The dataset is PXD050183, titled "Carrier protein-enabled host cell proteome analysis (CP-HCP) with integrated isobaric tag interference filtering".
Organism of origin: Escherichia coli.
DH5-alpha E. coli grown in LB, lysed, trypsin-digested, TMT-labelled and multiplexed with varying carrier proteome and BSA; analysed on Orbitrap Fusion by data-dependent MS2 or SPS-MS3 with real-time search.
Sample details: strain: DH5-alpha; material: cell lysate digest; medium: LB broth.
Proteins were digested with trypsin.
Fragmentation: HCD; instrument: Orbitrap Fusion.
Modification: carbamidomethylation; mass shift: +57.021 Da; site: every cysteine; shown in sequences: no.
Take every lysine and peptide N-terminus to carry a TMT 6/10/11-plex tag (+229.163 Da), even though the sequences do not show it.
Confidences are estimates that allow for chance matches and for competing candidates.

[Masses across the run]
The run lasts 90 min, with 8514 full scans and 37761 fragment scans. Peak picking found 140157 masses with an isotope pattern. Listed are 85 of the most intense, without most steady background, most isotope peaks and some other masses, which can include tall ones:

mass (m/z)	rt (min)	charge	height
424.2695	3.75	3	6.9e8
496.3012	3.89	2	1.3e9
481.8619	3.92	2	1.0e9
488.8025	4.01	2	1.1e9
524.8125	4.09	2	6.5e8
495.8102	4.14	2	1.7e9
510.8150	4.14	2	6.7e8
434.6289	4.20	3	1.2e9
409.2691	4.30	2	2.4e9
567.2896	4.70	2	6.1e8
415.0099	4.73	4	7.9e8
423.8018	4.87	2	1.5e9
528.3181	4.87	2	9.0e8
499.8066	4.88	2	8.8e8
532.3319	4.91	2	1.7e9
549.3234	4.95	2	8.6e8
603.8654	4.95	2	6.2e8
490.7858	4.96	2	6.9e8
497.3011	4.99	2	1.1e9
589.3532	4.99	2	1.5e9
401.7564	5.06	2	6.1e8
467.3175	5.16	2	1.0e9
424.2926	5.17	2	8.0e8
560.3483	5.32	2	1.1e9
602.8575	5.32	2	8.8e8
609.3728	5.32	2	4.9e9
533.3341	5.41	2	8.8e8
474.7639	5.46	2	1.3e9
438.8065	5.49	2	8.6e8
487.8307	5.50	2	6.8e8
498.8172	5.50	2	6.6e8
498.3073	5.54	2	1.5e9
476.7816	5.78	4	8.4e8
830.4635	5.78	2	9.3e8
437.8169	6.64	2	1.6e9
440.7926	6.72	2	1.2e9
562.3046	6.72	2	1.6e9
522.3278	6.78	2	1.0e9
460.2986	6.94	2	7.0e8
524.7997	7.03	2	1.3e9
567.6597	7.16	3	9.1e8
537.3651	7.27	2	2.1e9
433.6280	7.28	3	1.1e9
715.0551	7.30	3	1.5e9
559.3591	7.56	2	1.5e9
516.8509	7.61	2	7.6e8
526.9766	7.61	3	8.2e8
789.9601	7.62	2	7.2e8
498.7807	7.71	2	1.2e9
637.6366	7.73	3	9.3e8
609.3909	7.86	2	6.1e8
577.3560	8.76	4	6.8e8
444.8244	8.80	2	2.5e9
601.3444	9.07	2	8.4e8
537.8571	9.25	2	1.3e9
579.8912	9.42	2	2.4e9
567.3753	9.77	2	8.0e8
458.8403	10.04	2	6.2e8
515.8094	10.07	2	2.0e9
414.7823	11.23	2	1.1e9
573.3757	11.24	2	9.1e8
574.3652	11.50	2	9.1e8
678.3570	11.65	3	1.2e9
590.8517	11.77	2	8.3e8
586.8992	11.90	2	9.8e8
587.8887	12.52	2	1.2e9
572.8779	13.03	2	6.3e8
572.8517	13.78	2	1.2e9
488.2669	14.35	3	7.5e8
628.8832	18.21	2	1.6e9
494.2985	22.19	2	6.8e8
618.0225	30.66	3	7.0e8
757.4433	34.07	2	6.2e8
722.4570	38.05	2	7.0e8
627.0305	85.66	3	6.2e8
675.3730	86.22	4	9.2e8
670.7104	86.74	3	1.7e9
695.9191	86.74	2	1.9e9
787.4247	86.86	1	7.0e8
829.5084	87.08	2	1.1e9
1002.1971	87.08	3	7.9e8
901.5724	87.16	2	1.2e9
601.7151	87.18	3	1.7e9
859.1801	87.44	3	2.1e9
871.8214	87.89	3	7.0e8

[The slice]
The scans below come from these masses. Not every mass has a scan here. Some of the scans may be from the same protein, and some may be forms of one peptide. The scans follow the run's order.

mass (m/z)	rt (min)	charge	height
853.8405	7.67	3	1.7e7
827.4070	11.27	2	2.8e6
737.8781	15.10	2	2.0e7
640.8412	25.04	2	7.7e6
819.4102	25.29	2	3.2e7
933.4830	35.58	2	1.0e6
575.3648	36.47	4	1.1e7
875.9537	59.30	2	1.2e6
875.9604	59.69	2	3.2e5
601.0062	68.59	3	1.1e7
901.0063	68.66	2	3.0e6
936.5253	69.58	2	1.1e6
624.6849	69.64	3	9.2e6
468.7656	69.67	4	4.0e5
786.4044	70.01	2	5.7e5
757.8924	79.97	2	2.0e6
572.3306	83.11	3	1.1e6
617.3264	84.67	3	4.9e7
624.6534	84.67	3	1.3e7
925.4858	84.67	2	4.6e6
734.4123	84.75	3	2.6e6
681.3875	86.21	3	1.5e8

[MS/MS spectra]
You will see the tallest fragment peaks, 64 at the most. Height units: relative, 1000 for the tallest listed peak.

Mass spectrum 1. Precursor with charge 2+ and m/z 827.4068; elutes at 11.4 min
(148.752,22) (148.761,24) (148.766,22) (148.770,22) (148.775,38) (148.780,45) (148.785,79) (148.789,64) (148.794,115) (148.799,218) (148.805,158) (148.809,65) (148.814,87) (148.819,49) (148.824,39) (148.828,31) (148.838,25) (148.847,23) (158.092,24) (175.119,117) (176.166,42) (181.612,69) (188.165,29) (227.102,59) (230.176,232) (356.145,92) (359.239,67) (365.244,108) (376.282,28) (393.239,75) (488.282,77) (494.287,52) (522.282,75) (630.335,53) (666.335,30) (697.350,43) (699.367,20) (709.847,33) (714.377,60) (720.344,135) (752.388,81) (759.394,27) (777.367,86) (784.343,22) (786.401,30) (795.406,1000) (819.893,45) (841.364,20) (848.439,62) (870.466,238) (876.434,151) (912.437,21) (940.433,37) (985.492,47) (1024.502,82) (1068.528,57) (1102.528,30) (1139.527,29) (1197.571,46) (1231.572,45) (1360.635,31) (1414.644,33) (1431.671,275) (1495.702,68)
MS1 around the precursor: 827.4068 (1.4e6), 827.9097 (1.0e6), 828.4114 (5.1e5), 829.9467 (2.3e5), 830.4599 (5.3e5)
Marked peaks: y1 +R = 175.119; y3 +LA = 359.239; y4 +E = 488.282; y6 +PE = 714.377; y8 +GV = 870.466; y9 +D = 985.492; b4 = 784.343; b5 +G = 841.364; b6 +V = 940.433; y1-NH3 = 158.092; y6-NH3 = 697.350; y10-CH4SO = 1068.528; y11-CH4SO = 1197.571; b4-CH4SO = 720.344; b6-CH4SO = 876.434; b8-CH4SO = 1102.528; b9-CH4SO = 1231.572; a6 = 912.437; precursor-CH4SO(2+) = 795.406; int PEE = 356.145
Proposed peptides: {"YEM[Oxidation]DGVPEELAR": "99%"}

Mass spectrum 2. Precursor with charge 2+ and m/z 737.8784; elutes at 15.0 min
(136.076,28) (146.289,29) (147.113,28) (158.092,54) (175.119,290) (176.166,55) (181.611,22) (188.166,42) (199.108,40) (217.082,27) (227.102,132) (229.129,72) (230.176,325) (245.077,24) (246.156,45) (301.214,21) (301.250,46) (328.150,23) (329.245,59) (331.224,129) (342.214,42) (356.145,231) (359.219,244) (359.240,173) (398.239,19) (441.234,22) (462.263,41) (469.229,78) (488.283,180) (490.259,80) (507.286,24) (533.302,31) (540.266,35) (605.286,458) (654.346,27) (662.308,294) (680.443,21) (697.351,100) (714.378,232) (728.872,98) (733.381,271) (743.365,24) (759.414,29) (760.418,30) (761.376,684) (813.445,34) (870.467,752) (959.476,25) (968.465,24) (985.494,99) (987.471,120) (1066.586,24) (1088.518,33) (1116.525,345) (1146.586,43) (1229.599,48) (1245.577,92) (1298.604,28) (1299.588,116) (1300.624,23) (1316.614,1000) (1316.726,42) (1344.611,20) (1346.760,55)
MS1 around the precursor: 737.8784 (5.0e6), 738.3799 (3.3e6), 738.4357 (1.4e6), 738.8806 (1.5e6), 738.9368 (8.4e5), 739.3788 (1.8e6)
Relative to scan 1, this peptide measures about 179.06 Da lighter. The peaks in common include scan 1's y1, y3, y4, y6, y8 and y9. Shifted by that mass: scan 1's b4 to 605.286 (b3 here), b5 to 662.308 (b4 here), b6 to 761.376 (b5 here).
Marked peaks: y1 +R = 175.119; y2 +A = 246.156; y3 +L = 359.240; y4 +E = 488.283; y6 +PE = 714.378; y7 +V = 813.445; y8 +G = 870.467; y9 +D = 985.494; b1 +E = 359.219; b2 +M = 490.259; b3 +D = 605.286; b4 +G = 662.308; b5 +V = 761.376; b7 +PE = 987.471; b8 +E = 1116.525; b9 +L = 1229.599; b10 +A = 1300.624; y1-NH3 = 158.092; y2-NH3 = 229.129; y3-NH3 = 342.214; y6-NH3 = 697.351; y9-NH3 = 968.465; b5-H2O = 743.365; a1 = 331.224; a2 = 462.263; a7 = 959.476; a8 = 1088.518; precursor-H2O(2+) = 728.872; int PE-CO = 199.108; int PE = 227.102; int PEE = 356.145; int PEEL = 469.229; int PEELA = 540.266
Proposed peptides: {"EMDGVPEELAR": "99%"}

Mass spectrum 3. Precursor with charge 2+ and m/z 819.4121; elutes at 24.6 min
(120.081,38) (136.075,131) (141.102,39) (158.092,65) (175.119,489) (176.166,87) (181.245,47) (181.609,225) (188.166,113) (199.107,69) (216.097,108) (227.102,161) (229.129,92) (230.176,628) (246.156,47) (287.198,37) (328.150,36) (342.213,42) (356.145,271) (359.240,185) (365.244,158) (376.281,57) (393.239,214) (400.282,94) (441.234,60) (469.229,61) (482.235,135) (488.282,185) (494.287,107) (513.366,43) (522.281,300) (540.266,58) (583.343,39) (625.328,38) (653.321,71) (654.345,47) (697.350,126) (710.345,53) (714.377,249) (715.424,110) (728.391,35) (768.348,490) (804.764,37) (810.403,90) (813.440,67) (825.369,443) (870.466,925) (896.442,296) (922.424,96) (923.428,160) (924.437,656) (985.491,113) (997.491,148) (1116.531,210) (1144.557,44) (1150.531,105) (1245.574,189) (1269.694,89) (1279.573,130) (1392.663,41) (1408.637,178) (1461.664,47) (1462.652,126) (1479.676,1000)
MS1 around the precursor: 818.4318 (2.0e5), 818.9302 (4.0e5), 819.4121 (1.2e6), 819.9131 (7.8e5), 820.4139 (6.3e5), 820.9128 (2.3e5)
Relative to scan 1, the neutral mass is about 15.99 Da lighter. Shared peaks include that scan's y1, y3, y4, y6, y8 and y9. Shifted by that mass: that scan's b4 to 768.348, b5 to 825.369, b6 to 924.437.
Marked peaks: y1 +R = 175.119; y2 +A = 246.156; y3 +L = 359.240; y4 +E = 488.282; y6 +PE = 714.377; y7 +V = 813.440; y8 +G = 870.466; y9 +D = 985.491; y10 +M = 1116.531; y11 +E = 1245.574; b1 +Y = 393.239; b2 +E = 522.281; b3 +M = 653.321; b4 +D = 768.348; b5 +G = 825.369; b6 +V = 924.437; b8 +PE = 1150.531; b9 +E = 1279.573; b10 +L = 1392.663; y1-NH3 = 158.092; y2-NH3 = 229.129; y3-NH3 = 342.213; y6-NH3 = 697.350; a1 = 365.244; a2 = 494.287; a3 = 625.328; a6 = 896.442; precursor-H2O(2+) = 810.403; int PE-CO = 199.107; int PE = 227.102; int PEE = 356.145; int PEEL = 469.229; int PEELA = 540.266; imm(Y) = 136.075
Proposed peptides: {"YEMDGVPEELAR": "99%"}

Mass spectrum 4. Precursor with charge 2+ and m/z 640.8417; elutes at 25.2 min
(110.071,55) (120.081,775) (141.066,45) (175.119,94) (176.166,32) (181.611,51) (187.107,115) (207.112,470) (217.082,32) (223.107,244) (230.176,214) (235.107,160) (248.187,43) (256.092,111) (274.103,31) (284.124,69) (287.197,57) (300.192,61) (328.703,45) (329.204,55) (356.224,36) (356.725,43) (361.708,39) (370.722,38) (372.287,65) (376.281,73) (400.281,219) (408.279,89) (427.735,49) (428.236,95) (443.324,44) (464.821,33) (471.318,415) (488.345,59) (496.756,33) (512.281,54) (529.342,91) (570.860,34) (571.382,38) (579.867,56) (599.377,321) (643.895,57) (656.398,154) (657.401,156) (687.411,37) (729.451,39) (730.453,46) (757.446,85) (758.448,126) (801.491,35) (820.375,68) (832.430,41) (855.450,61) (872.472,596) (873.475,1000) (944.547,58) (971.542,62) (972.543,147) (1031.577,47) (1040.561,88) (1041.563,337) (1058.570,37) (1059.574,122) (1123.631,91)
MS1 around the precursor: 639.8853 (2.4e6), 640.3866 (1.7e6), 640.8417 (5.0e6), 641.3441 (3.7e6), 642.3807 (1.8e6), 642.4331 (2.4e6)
Marked peaks: y2 +FG = 223.107; b1 +G = 287.197; b2 +L = 400.281; b3 +A = 471.318; b4 +Q = 599.377; b5 +G = 656.398; b6 +T = 757.446; b7 +D = 872.472; b8 +V = 971.542; b9 +S = 1058.570; b7-NH3 = 855.450; b9-H2O = 1040.561; b9-NH3 = 1041.563; a2 = 372.287; a3 = 443.324; a4 = 571.382; a6 = 729.451; int GTD-H2O = 256.092; int GTD = 274.103; imm(F) = 120.081
Proposed peptides: {"GLAQGTDVSFG": "99%"}

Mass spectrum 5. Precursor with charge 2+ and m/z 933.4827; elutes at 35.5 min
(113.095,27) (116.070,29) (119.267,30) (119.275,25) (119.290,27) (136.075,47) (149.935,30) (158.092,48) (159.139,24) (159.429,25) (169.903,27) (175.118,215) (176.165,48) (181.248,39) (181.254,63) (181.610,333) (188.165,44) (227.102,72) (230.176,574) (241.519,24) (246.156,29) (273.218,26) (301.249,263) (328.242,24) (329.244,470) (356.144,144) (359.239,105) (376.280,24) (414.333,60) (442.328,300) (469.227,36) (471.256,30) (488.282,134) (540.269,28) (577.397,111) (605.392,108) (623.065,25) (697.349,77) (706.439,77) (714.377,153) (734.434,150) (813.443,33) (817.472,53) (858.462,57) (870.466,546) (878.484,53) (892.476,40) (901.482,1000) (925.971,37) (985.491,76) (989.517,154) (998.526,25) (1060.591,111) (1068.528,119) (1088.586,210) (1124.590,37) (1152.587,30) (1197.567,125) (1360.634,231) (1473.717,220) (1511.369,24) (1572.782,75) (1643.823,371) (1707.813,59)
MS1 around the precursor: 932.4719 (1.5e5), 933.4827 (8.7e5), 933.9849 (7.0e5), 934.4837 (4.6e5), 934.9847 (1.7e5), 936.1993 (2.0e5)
Compared with scan 1, this peptide measures about 212.15 Da heavier. Recurring here: that scan's y1, y3, y4, y6, y8 and y9. Shifted by that mass: scan 1's b6 to 1152.587 (b8 here).
Marked peaks: y1 +R = 175.118; y2 +A = 246.156; y3 +L = 359.239; y4 +E = 488.282; y6 +PE = 714.377; y7 +V = 813.443; y8 +G = 870.466; y9 +D = 985.491; b2 +VL = 442.328; b3 +Y = 605.392; b4 +E = 734.434; b8 = 1152.587; y1-NH3 = 158.092; y4-NH3 = 471.256; y6-NH3 = 697.349; y10-CH4SO = 1068.528; y11-CH4SO = 1197.567; y12-CH4SO = 1360.634; y13-CH4SO = 1473.717; b7-CH4SO = 989.517; b8-CH4SO = 1088.586; a3 = 577.397; a8 = 1124.590; precursor-CH4SO(2+) = 901.482; int PEE = 356.144; int PEEL = 469.227; int PEELA = 540.269; imm(Y) = 136.075
Proposed peptides: {"VLYEM[Oxidation]DGVPEELAR": "99%"}

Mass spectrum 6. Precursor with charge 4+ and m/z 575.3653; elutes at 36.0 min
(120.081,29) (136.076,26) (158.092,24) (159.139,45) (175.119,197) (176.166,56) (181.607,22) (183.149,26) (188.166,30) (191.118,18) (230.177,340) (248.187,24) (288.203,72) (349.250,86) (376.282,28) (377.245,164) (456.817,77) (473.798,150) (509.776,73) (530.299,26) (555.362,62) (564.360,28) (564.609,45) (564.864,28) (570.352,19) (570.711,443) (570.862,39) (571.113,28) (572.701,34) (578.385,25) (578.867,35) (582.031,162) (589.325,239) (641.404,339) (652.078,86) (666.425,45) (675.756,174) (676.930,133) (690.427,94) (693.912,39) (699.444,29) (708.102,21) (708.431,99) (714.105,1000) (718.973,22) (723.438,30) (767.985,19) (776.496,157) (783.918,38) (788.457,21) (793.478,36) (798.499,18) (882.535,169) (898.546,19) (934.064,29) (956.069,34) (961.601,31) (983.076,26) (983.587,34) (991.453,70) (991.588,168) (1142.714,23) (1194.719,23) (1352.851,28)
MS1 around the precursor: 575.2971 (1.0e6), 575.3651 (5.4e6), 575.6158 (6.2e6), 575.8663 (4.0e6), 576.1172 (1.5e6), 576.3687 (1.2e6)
Marked peaks: y1 +R = 175.119; y5 = 555.362; y6(2+) +K = 456.817; y8 +TE = 1142.714; y10 +PI = 1352.851; y10(2+) = 676.930; y11(3+) +K = 570.711; y13(2+) +PD = 961.601; y13(3+) = 641.404; b1 +F = 377.245; b3 +PD = 589.325; b4(2+) +K = 473.798; b6(2+) +PI = 578.867; b8(2+) +TE = 693.912; b9(3+) +K = 582.031; b11(3+) +PL = 652.078; b12(3+) +A = 675.756; y1-NH3 = 158.092; b6-NH3(2+) = 570.352; a1 = 349.250; precursor-H2O(4+) = 570.862; precursor-NH3(4+) = 571.113; int PITEK = 798.499; imm(F) = 120.081
Proposed peptides: {"FPDKPITEKPLAVR": "99%"}

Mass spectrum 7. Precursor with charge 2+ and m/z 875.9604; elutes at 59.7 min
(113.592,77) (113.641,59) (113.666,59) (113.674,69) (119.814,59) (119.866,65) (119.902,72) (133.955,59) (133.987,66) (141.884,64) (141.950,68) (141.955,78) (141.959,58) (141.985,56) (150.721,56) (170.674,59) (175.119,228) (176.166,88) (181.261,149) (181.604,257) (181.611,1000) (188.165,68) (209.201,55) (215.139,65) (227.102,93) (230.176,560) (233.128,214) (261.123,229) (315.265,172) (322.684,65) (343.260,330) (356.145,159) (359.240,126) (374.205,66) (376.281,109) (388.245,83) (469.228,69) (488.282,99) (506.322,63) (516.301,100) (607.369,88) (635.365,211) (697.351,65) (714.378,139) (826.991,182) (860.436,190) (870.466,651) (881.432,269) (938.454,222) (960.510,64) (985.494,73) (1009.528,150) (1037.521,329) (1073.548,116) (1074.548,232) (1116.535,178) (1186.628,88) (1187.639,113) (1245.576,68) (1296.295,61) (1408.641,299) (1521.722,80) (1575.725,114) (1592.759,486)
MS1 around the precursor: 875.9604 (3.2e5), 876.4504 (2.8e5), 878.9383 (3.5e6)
Relative to scan 3, this peptide measures about 113.10 Da heavier. Recurring here: scan 3's y1, y3, y4, y6, y8, y9, y10 and y11. Moved by the same mass: that scan's b2 to 635.365 (b3 here), b4 to 881.432 (b5 here), b5 to 938.454 (b6 here), b6 to 1037.521 (b7 here).
Marked peaks: y1 +R = 175.119; y3 +LA = 359.240; y4 +E = 488.282; y6 +PE = 714.378; y8 +GV = 870.466; y9 +D = 985.494; y10 +M = 1116.535; y11 +E = 1245.576; y12 +Y = 1408.641; b2 +LY = 506.322; b3 +E = 635.365; b5 +MD = 881.432; b6 +G = 938.454; b7 +V = 1037.521; y6-NH3 = 697.351; a3 = 607.369; a7 = 1009.528; int PEE = 356.145; int PEEL = 469.228
Proposed peptides: {"LYEMDGVPEELAR": "99%"}

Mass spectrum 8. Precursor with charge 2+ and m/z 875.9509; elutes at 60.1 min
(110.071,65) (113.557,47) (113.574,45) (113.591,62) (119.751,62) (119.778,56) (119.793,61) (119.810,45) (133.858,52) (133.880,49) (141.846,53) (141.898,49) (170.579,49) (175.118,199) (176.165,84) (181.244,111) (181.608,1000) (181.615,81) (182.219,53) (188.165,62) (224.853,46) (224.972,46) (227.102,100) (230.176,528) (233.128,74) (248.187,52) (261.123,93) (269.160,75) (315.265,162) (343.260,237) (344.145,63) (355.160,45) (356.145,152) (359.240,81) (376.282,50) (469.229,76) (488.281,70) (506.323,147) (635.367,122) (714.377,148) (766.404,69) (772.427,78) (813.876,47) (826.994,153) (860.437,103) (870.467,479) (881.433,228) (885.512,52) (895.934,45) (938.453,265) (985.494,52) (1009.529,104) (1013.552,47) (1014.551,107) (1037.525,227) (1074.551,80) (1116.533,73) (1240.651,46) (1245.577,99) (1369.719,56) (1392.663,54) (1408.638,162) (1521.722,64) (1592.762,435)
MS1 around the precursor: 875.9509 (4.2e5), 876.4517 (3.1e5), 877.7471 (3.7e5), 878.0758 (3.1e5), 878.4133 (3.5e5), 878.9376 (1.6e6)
The same precursor as scan 7 and at about the same time. Recurring here: that scan's y3, y4, y6, y8, y9, y10, y11 and y12.
Marked peaks: y1 +R = 175.118; y3 +LA = 359.240; y4 +E = 488.281; y6 +PE = 714.377; y8 +GV = 870.467; y9 +D = 985.494; y10 +M = 1116.533; y11 +E = 1245.577; y12 +Y = 1408.638; b1 +L = 343.260; b2 +Y = 506.323; b3 +E = 635.367; b4 +M = 766.404; b5 +D = 881.433; b6 +G = 938.453; b7 +V = 1037.525; b10 +PEE = 1392.663; a1 = 315.265; a7 = 1009.529; int PEE = 356.145; int PEEL = 469.229
Proposed peptides: {"LYEMDGVPEELAR": "99%"}

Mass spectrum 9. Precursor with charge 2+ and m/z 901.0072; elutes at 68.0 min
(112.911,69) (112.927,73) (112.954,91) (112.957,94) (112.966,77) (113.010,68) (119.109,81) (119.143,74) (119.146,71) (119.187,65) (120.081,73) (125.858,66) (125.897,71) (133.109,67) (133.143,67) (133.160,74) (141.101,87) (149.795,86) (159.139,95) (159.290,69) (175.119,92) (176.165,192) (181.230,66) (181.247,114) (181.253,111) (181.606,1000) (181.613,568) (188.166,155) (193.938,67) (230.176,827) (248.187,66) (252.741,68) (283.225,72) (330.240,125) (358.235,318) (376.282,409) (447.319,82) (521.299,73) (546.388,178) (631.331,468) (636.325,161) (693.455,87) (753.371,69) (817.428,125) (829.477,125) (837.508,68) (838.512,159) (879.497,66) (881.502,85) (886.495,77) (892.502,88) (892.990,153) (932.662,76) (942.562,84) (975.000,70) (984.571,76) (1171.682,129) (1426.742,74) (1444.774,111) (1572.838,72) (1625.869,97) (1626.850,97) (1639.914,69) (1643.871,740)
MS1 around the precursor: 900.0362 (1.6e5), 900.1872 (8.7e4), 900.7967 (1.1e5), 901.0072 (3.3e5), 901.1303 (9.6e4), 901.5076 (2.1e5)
Marked peaks: y1 +K = 376.282; y3 +GL = 546.388; y4 +F = 693.455; y6 +GS = 837.508; y7 +F = 984.571; b1 +Q = 358.235; b4 +GTD = 631.331; b6 +VS = 817.428; y12-NH3 = 1426.742; a1 = 330.240; precursor-NH3(2+) = 892.502; imm(F) = 120.081
Proposed peptides: {"QGTDVSFGSFGLK": "99%"}

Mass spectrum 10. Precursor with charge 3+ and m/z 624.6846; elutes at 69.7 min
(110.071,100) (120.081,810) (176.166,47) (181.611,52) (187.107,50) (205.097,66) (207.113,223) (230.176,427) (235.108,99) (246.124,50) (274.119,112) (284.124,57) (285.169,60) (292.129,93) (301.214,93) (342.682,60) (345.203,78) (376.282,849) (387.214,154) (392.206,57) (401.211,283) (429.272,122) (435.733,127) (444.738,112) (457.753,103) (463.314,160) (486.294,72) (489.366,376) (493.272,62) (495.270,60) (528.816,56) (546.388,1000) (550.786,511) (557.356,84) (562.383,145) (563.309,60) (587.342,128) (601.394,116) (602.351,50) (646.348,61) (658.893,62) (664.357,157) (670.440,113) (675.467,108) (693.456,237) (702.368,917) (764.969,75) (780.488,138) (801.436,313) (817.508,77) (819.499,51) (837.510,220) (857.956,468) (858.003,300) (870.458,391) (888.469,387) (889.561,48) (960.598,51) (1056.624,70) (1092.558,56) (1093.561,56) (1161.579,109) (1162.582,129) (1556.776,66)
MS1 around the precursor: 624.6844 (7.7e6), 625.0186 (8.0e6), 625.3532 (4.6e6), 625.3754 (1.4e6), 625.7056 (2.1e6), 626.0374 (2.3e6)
Against scan 9, the neutral mass is about 71.03 Da heavier. Shared peaks include scan 9's y1, y3, y4 and y6. Shifted by that mass: that scan's b1 to 429.272 (b2 here), b4 to 702.368 (b5 here), b6 to 888.469 (b7 here).
Marked peaks: y1 +K = 376.282; y2 +L = 489.366; y3 +G = 546.388; y4 +F = 693.456; y5 +S = 780.488; y6 +G = 837.510; b1 +A = 301.214; b2 +Q = 429.272; b3 +G = 486.294; b4 +T = 587.342; b5 +D = 702.368; b6 +V = 801.436; b7 +S = 888.469; b9 +FG = 1092.558; y6-H2O = 819.499; b7-H2O = 870.458; b10-H2O = 1161.579; b10-NH3 = 1162.582; int VS = 187.107; int FG = 205.097; int SF-CO = 207.113; int SF = 235.108; int SFG-H2O = 274.119; int SFG = 292.129; imm(F) = 120.081; b9 iso1 = 1093.561
Proposed peptides: {"AQGTDVSFGSFGLK": "99%"}

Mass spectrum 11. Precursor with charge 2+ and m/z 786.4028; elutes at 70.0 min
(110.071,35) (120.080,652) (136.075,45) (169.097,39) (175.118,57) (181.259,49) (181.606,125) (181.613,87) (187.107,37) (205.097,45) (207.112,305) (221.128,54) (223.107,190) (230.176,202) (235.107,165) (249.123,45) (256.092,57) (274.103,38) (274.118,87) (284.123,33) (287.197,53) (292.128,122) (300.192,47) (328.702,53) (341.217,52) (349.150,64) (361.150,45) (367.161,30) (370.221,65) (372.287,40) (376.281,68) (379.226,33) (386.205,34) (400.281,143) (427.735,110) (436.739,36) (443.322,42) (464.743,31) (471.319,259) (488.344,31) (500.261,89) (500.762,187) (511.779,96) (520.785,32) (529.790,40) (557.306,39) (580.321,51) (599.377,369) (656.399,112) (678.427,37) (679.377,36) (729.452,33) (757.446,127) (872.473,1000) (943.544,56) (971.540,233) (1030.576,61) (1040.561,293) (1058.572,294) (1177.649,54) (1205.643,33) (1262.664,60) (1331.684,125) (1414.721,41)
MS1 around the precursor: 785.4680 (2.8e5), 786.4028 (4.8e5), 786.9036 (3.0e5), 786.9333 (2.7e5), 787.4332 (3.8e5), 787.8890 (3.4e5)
Against scan 4, the neutral mass is about 291.12 Da heavier. Recurring here: scan 4's b3, b4, b5, b6, b7, b8, b9 and y2.
Marked peaks: y2 +FG = 223.107; y4 +GS = 367.161; b1 +G = 287.197; b2 +L = 400.281; b3 +A = 471.319; b4 +Q = 599.377; b5 +G = 656.399; b6 +T = 757.446; b7 +D = 872.473; b8 +V = 971.540; b9 +S = 1058.572; b10 +F = 1205.643; b11 +G = 1262.664; y2-H2O = 205.097; y3-H2O = 292.128; y4-H2O = 349.150; b9-H2O = 1040.561; b12-H2O = 1331.684; a2 = 372.287; a3 = 443.322; a6 = 729.452; a8 = 943.544; a9 = 1030.576; a10 = 1177.649; int VS-H2O = 169.097; int VS = 187.107; int SF-CO = 207.112; int SF = 235.107; int GTD-H2O = 256.092; int GTD = 274.103; imm(F) = 120.080
Proposed peptides: {"GLAQGTDVSFGSFG": "99%"}

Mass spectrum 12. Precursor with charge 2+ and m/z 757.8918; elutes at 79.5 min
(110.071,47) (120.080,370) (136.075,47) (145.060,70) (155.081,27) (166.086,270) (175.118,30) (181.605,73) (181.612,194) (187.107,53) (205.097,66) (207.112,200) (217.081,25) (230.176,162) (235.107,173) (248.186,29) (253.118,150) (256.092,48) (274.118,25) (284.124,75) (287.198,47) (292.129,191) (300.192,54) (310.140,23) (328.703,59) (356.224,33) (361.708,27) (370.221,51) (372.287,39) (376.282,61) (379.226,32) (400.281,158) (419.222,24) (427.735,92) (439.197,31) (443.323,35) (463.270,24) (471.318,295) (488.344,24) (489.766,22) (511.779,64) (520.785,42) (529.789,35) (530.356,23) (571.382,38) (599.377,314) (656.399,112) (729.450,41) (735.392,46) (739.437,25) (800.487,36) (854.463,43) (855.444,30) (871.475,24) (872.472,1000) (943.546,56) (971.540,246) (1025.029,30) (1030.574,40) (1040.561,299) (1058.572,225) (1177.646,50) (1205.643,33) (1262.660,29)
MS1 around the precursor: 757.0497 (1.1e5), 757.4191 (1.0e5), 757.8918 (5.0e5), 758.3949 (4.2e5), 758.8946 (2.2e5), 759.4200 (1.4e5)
Compared with scan 11, the neutral mass is about 57.02 Da lighter. The peaks in common include scan 11's b3, b4, b5, b7, b8, b9, b10 and b11. Moved by the same mass: scan 11's y2 to 166.086 (y1 here), y4 to 310.140 (y3 here).
Marked peaks: y1 +F = 166.086; y2 +S = 253.118; y3 +G = 310.140; b2 +GL = 400.281; b3 +A = 471.318; b4 +Q = 599.377; b5 +G = 656.399; b7 +TD = 872.472; b8 +V = 971.540; b9 +S = 1058.572; b10 +F = 1205.643; b11 +G = 1262.660; y2-H2O = 235.107; y3-H2O = 292.129; y4-H2O = 439.197; b6-H2O = 739.437; b7-H2O = 854.463; b7-NH3 = 855.444; b9-H2O = 1040.561; a2 = 372.287; a3 = 443.323; a4 = 571.382; a8 = 943.546; a9 = 1030.574; a10 = 1177.646; int GS = 145.060; int VS = 187.107; int FG = 205.097; int TD = 217.081; imm(F) = 120.080
Proposed peptides: {"GLAQGTDVSFGSF": "99%"}

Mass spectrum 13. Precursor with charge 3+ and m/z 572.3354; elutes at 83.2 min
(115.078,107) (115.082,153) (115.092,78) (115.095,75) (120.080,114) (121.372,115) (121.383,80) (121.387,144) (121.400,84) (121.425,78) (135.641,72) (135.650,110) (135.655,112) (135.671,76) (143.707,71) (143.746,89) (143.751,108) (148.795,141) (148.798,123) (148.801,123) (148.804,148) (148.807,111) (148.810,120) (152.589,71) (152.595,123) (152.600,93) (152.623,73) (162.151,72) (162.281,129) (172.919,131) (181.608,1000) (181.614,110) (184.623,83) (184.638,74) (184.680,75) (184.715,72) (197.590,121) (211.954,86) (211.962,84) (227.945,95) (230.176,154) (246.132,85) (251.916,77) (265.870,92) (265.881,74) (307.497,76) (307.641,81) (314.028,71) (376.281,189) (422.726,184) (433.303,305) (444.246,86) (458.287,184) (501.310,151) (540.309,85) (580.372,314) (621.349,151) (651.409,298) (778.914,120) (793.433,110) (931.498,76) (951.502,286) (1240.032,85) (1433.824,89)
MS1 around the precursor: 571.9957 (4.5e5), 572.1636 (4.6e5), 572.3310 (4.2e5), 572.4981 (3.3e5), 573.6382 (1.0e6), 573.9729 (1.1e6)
Marked peaks: y1 +K = 376.281; y2 +G = 433.303; y3 +F = 580.372; y4 +A = 651.409; b2 +LD = 458.287; b3 +Y = 621.349; b5 +AT = 793.433; b7 +SA = 951.502; imm(F) = 120.080
Proposed peptides: {"LDYATSAIAFGK": "99%"}

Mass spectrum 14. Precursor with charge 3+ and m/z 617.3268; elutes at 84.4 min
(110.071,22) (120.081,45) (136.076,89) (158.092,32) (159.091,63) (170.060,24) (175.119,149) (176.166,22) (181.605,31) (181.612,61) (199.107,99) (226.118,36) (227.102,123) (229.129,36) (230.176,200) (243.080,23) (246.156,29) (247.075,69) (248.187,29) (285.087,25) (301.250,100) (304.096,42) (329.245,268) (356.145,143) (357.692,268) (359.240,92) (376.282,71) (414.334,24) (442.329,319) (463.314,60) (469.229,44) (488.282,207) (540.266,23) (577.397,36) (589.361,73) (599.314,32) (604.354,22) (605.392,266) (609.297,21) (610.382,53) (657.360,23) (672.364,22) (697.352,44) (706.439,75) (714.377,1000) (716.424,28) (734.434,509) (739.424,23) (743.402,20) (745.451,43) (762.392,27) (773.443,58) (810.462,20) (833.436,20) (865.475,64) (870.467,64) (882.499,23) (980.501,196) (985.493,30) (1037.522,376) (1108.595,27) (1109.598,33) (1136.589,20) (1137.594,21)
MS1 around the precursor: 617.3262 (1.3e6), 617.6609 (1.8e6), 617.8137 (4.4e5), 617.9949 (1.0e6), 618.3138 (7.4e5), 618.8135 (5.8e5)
Relative to scan 5, the neutral mass is about 15.99 Da lighter. The peaks in common include scan 5's b4, y1, y2, y3, y4, y6, y8 and y9. Shifted by that mass: that scan's b8 to 1136.589.
Marked peaks: y1 +R = 175.119; y2 +A = 246.156; y3 +L = 359.240; y4 +E = 488.282; y6 +PE = 714.377; y6(2+) = 357.692; y8 +GV = 870.467; y9 +D = 985.493; b1 +V = 329.245; b2 +L = 442.329; b3 +Y = 605.392; b4 +E = 734.434; b5 +M = 865.475; b6 +D = 980.501; b7 +G = 1037.522; b8 +V = 1136.589; y1-NH3 = 158.092; y2-NH3 = 229.129; y5-H2O = 599.314; y6-NH3 = 697.352; b4-H2O = 716.424; a2 = 414.334; a3 = 577.397; a4 = 706.439; a8 = 1108.595; int PE-CO = 199.107; int PE = 227.102; int MD = 247.075; int MDG = 304.096; int PEE = 356.145; int PEEL = 469.229; int PEELA = 540.266; imm(Y) = 136.076; a8 iso1 = 1109.598; b8 iso1 = 1137.594
Proposed peptides: {"VLYEMDGVPEELAR": "99%"}

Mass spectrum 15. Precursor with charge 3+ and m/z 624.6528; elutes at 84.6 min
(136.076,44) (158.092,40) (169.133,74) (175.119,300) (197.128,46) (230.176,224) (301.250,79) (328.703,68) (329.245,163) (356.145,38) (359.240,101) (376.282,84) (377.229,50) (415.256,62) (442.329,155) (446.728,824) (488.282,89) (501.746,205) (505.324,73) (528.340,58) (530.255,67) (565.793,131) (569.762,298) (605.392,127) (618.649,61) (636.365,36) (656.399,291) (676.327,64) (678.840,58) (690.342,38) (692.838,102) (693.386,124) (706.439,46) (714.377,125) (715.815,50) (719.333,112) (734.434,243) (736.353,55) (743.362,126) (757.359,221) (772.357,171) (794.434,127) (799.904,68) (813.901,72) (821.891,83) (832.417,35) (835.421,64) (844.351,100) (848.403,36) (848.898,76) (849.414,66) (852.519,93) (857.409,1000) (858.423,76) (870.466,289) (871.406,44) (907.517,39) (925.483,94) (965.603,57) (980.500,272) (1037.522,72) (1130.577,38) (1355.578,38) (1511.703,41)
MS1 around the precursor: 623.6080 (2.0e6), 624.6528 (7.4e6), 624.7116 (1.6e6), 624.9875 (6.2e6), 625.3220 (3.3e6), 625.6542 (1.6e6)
Marked peaks: -
Proposed peptides: no reliable match

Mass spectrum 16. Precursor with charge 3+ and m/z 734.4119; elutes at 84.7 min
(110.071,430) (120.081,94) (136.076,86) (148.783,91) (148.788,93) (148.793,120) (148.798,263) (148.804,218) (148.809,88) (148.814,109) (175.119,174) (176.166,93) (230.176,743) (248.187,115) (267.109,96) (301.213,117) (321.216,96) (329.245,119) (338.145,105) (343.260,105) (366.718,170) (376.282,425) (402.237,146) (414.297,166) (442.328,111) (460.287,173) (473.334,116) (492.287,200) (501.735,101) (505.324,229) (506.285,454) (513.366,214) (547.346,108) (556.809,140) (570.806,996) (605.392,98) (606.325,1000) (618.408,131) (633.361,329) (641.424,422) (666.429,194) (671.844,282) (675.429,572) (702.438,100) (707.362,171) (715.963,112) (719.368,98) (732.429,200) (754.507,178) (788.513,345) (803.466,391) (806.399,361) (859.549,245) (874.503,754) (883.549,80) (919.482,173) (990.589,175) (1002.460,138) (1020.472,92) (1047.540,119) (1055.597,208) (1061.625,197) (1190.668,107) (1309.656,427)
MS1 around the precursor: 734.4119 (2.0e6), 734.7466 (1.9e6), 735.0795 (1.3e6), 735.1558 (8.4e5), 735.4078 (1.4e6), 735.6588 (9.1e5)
Marked peaks: y1 +K = 376.282; y2 +E = 505.324; y3 +I = 618.408; y4 +G = 675.429; y5 +L = 788.513; y6 +A = 859.549; y7 +M = 990.589; y8 +A = 1061.625; y9 +E = 1190.668; b1 +A = 301.213; b4 +FGQ = 633.361; b5 +V = 732.429; b6 +A = 803.466; b7 +A = 874.503; b8(2+) +H = 506.285; b9(2+) +E = 570.806; b10(2+) +A = 606.325; b11(2+) +M = 671.844; b12(2+) +A = 707.362; int HE = 267.109; int AHE = 338.145; imm(H) = 110.071; imm(F) = 120.081
Proposed peptides: {"AFGQVAAHEAMALGIEK": "99%"}

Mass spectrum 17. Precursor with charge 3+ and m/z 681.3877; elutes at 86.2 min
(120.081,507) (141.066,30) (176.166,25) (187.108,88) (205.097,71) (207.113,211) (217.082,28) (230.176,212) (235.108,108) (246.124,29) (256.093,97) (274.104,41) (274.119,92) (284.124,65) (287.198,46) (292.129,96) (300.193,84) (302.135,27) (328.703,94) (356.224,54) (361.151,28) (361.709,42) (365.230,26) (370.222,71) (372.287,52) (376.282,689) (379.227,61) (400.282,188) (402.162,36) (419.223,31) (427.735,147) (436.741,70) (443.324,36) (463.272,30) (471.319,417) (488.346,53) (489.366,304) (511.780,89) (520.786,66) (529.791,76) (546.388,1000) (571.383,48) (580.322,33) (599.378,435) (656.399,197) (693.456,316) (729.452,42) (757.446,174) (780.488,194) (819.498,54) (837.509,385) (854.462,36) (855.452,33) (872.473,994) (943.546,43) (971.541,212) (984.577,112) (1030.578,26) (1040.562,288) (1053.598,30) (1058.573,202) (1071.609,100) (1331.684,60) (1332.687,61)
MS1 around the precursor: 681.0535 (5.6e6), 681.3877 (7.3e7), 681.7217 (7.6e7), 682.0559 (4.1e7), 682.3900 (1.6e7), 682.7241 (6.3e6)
Compared with scan 10, the neutral mass is about 170.11 Da heavier. Recurring here: scan 10's y1, y2, y3, y4, y5 and y6. Shifted by that mass: scan 10's b1 to 471.319 (b3 here), b2 to 599.378 (b4 here), b3 to 656.399 (b5 here), b4 to 757.446 (b6 here), b5 to 872.473 (b7 here).
Marked peaks: y1 +K = 376.282; y2 +L = 489.366; y3 +G = 546.388; y4 +F = 693.456; y5 +S = 780.488; y6 +G = 837.509; y7 +F = 984.577; y8 +S = 1071.609; b1 +G = 287.198; b2 +L = 400.282; b3 +A = 471.319; b4 +Q = 599.378; b5 +G = 656.399; b6 +T = 757.446; b7 +D = 872.473; b8 +V = 971.541; b9 +S = 1058.573; y6-H2O = 819.498; y8-H2O = 1053.598; b7-H2O = 854.462; b7-NH3 = 855.452; b9-H2O = 1040.562; b12-H2O = 1331.684; b12-NH3 = 1332.687; a2 = 372.287; a3 = 443.324; a4 = 571.383; a6 = 729.452; a8 = 943.546; a9 = 1030.578; int VS = 187.108; int FG = 205.097; int SF-CO = 207.113; int TD = 217.082; int SF = 235.108; int GTD-H2O = 256.093; int GTD = 274.104; int SFG-H2O = 274.119; int DVS-H2O = 284.124; int SFG = 292.129; int DVS = 302.135; int QGTD = 402.162; imm(F) = 120.081
Proposed peptides: {"GLAQGTDVSFGSFGLK": "99%"}

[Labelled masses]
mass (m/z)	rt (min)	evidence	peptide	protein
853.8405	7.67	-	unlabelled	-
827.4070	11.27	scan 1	YEM[Oxidation]DGVPEELAR	rplP
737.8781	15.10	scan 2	EMDGVPEELAR	rplP
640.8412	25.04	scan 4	GLAQGTDVSFG	rplP
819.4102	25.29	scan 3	YEMDGVPEELAR	rplP
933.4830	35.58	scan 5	VLYEM[Oxidation]DGVPEELAR	rplP
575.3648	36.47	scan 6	FPDKPITEKPLAVR	rplP
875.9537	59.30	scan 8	LYEMDGVPEELAR	rplP
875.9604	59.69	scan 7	LYEMDGVPEELAR	rplP
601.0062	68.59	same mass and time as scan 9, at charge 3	QGTDVSFGSFGLK	rplP
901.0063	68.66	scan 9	QGTDVSFGSFGLK	rplP
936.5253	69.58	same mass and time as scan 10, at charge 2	AQGTDVSFGSFGLK	rplP
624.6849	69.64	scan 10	AQGTDVSFGSFGLK	rplP
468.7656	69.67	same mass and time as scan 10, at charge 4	AQGTDVSFGSFGLK	rplP
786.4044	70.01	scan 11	GLAQGTDVSFGSFG	rplP
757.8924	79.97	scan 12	GLAQGTDVSFGSF	rplP
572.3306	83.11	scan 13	LDYATSAIAFGK	hcxB
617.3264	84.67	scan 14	VLYEMDGVPEELAR	rplP
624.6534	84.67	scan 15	unlabelled	-
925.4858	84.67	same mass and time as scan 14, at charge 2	VLYEMDGVPEELAR	rplP
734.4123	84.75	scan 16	AFGQVAAHEAMALGIEK	hcxB
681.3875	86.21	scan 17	GLAQGTDVSFGSFGLK	rplP

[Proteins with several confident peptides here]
- Scans 1, 2, 3, 4, 5, 6, 7, 8, 9, 10, 11, 12, 14 and 17: 11 peptides of Large ribosomal subunit protein uL16 (rplP, P0ADY9). These scans cover residues 19-34, 68-81 and 101-114 of its 136 residues.
- Scans 13 and 16: 2 peptides of Hydroxycarboxylate dehydrogenase B (hcxB, P58409). These scans cover residues 88-104 and 179-190 of its 361 residues.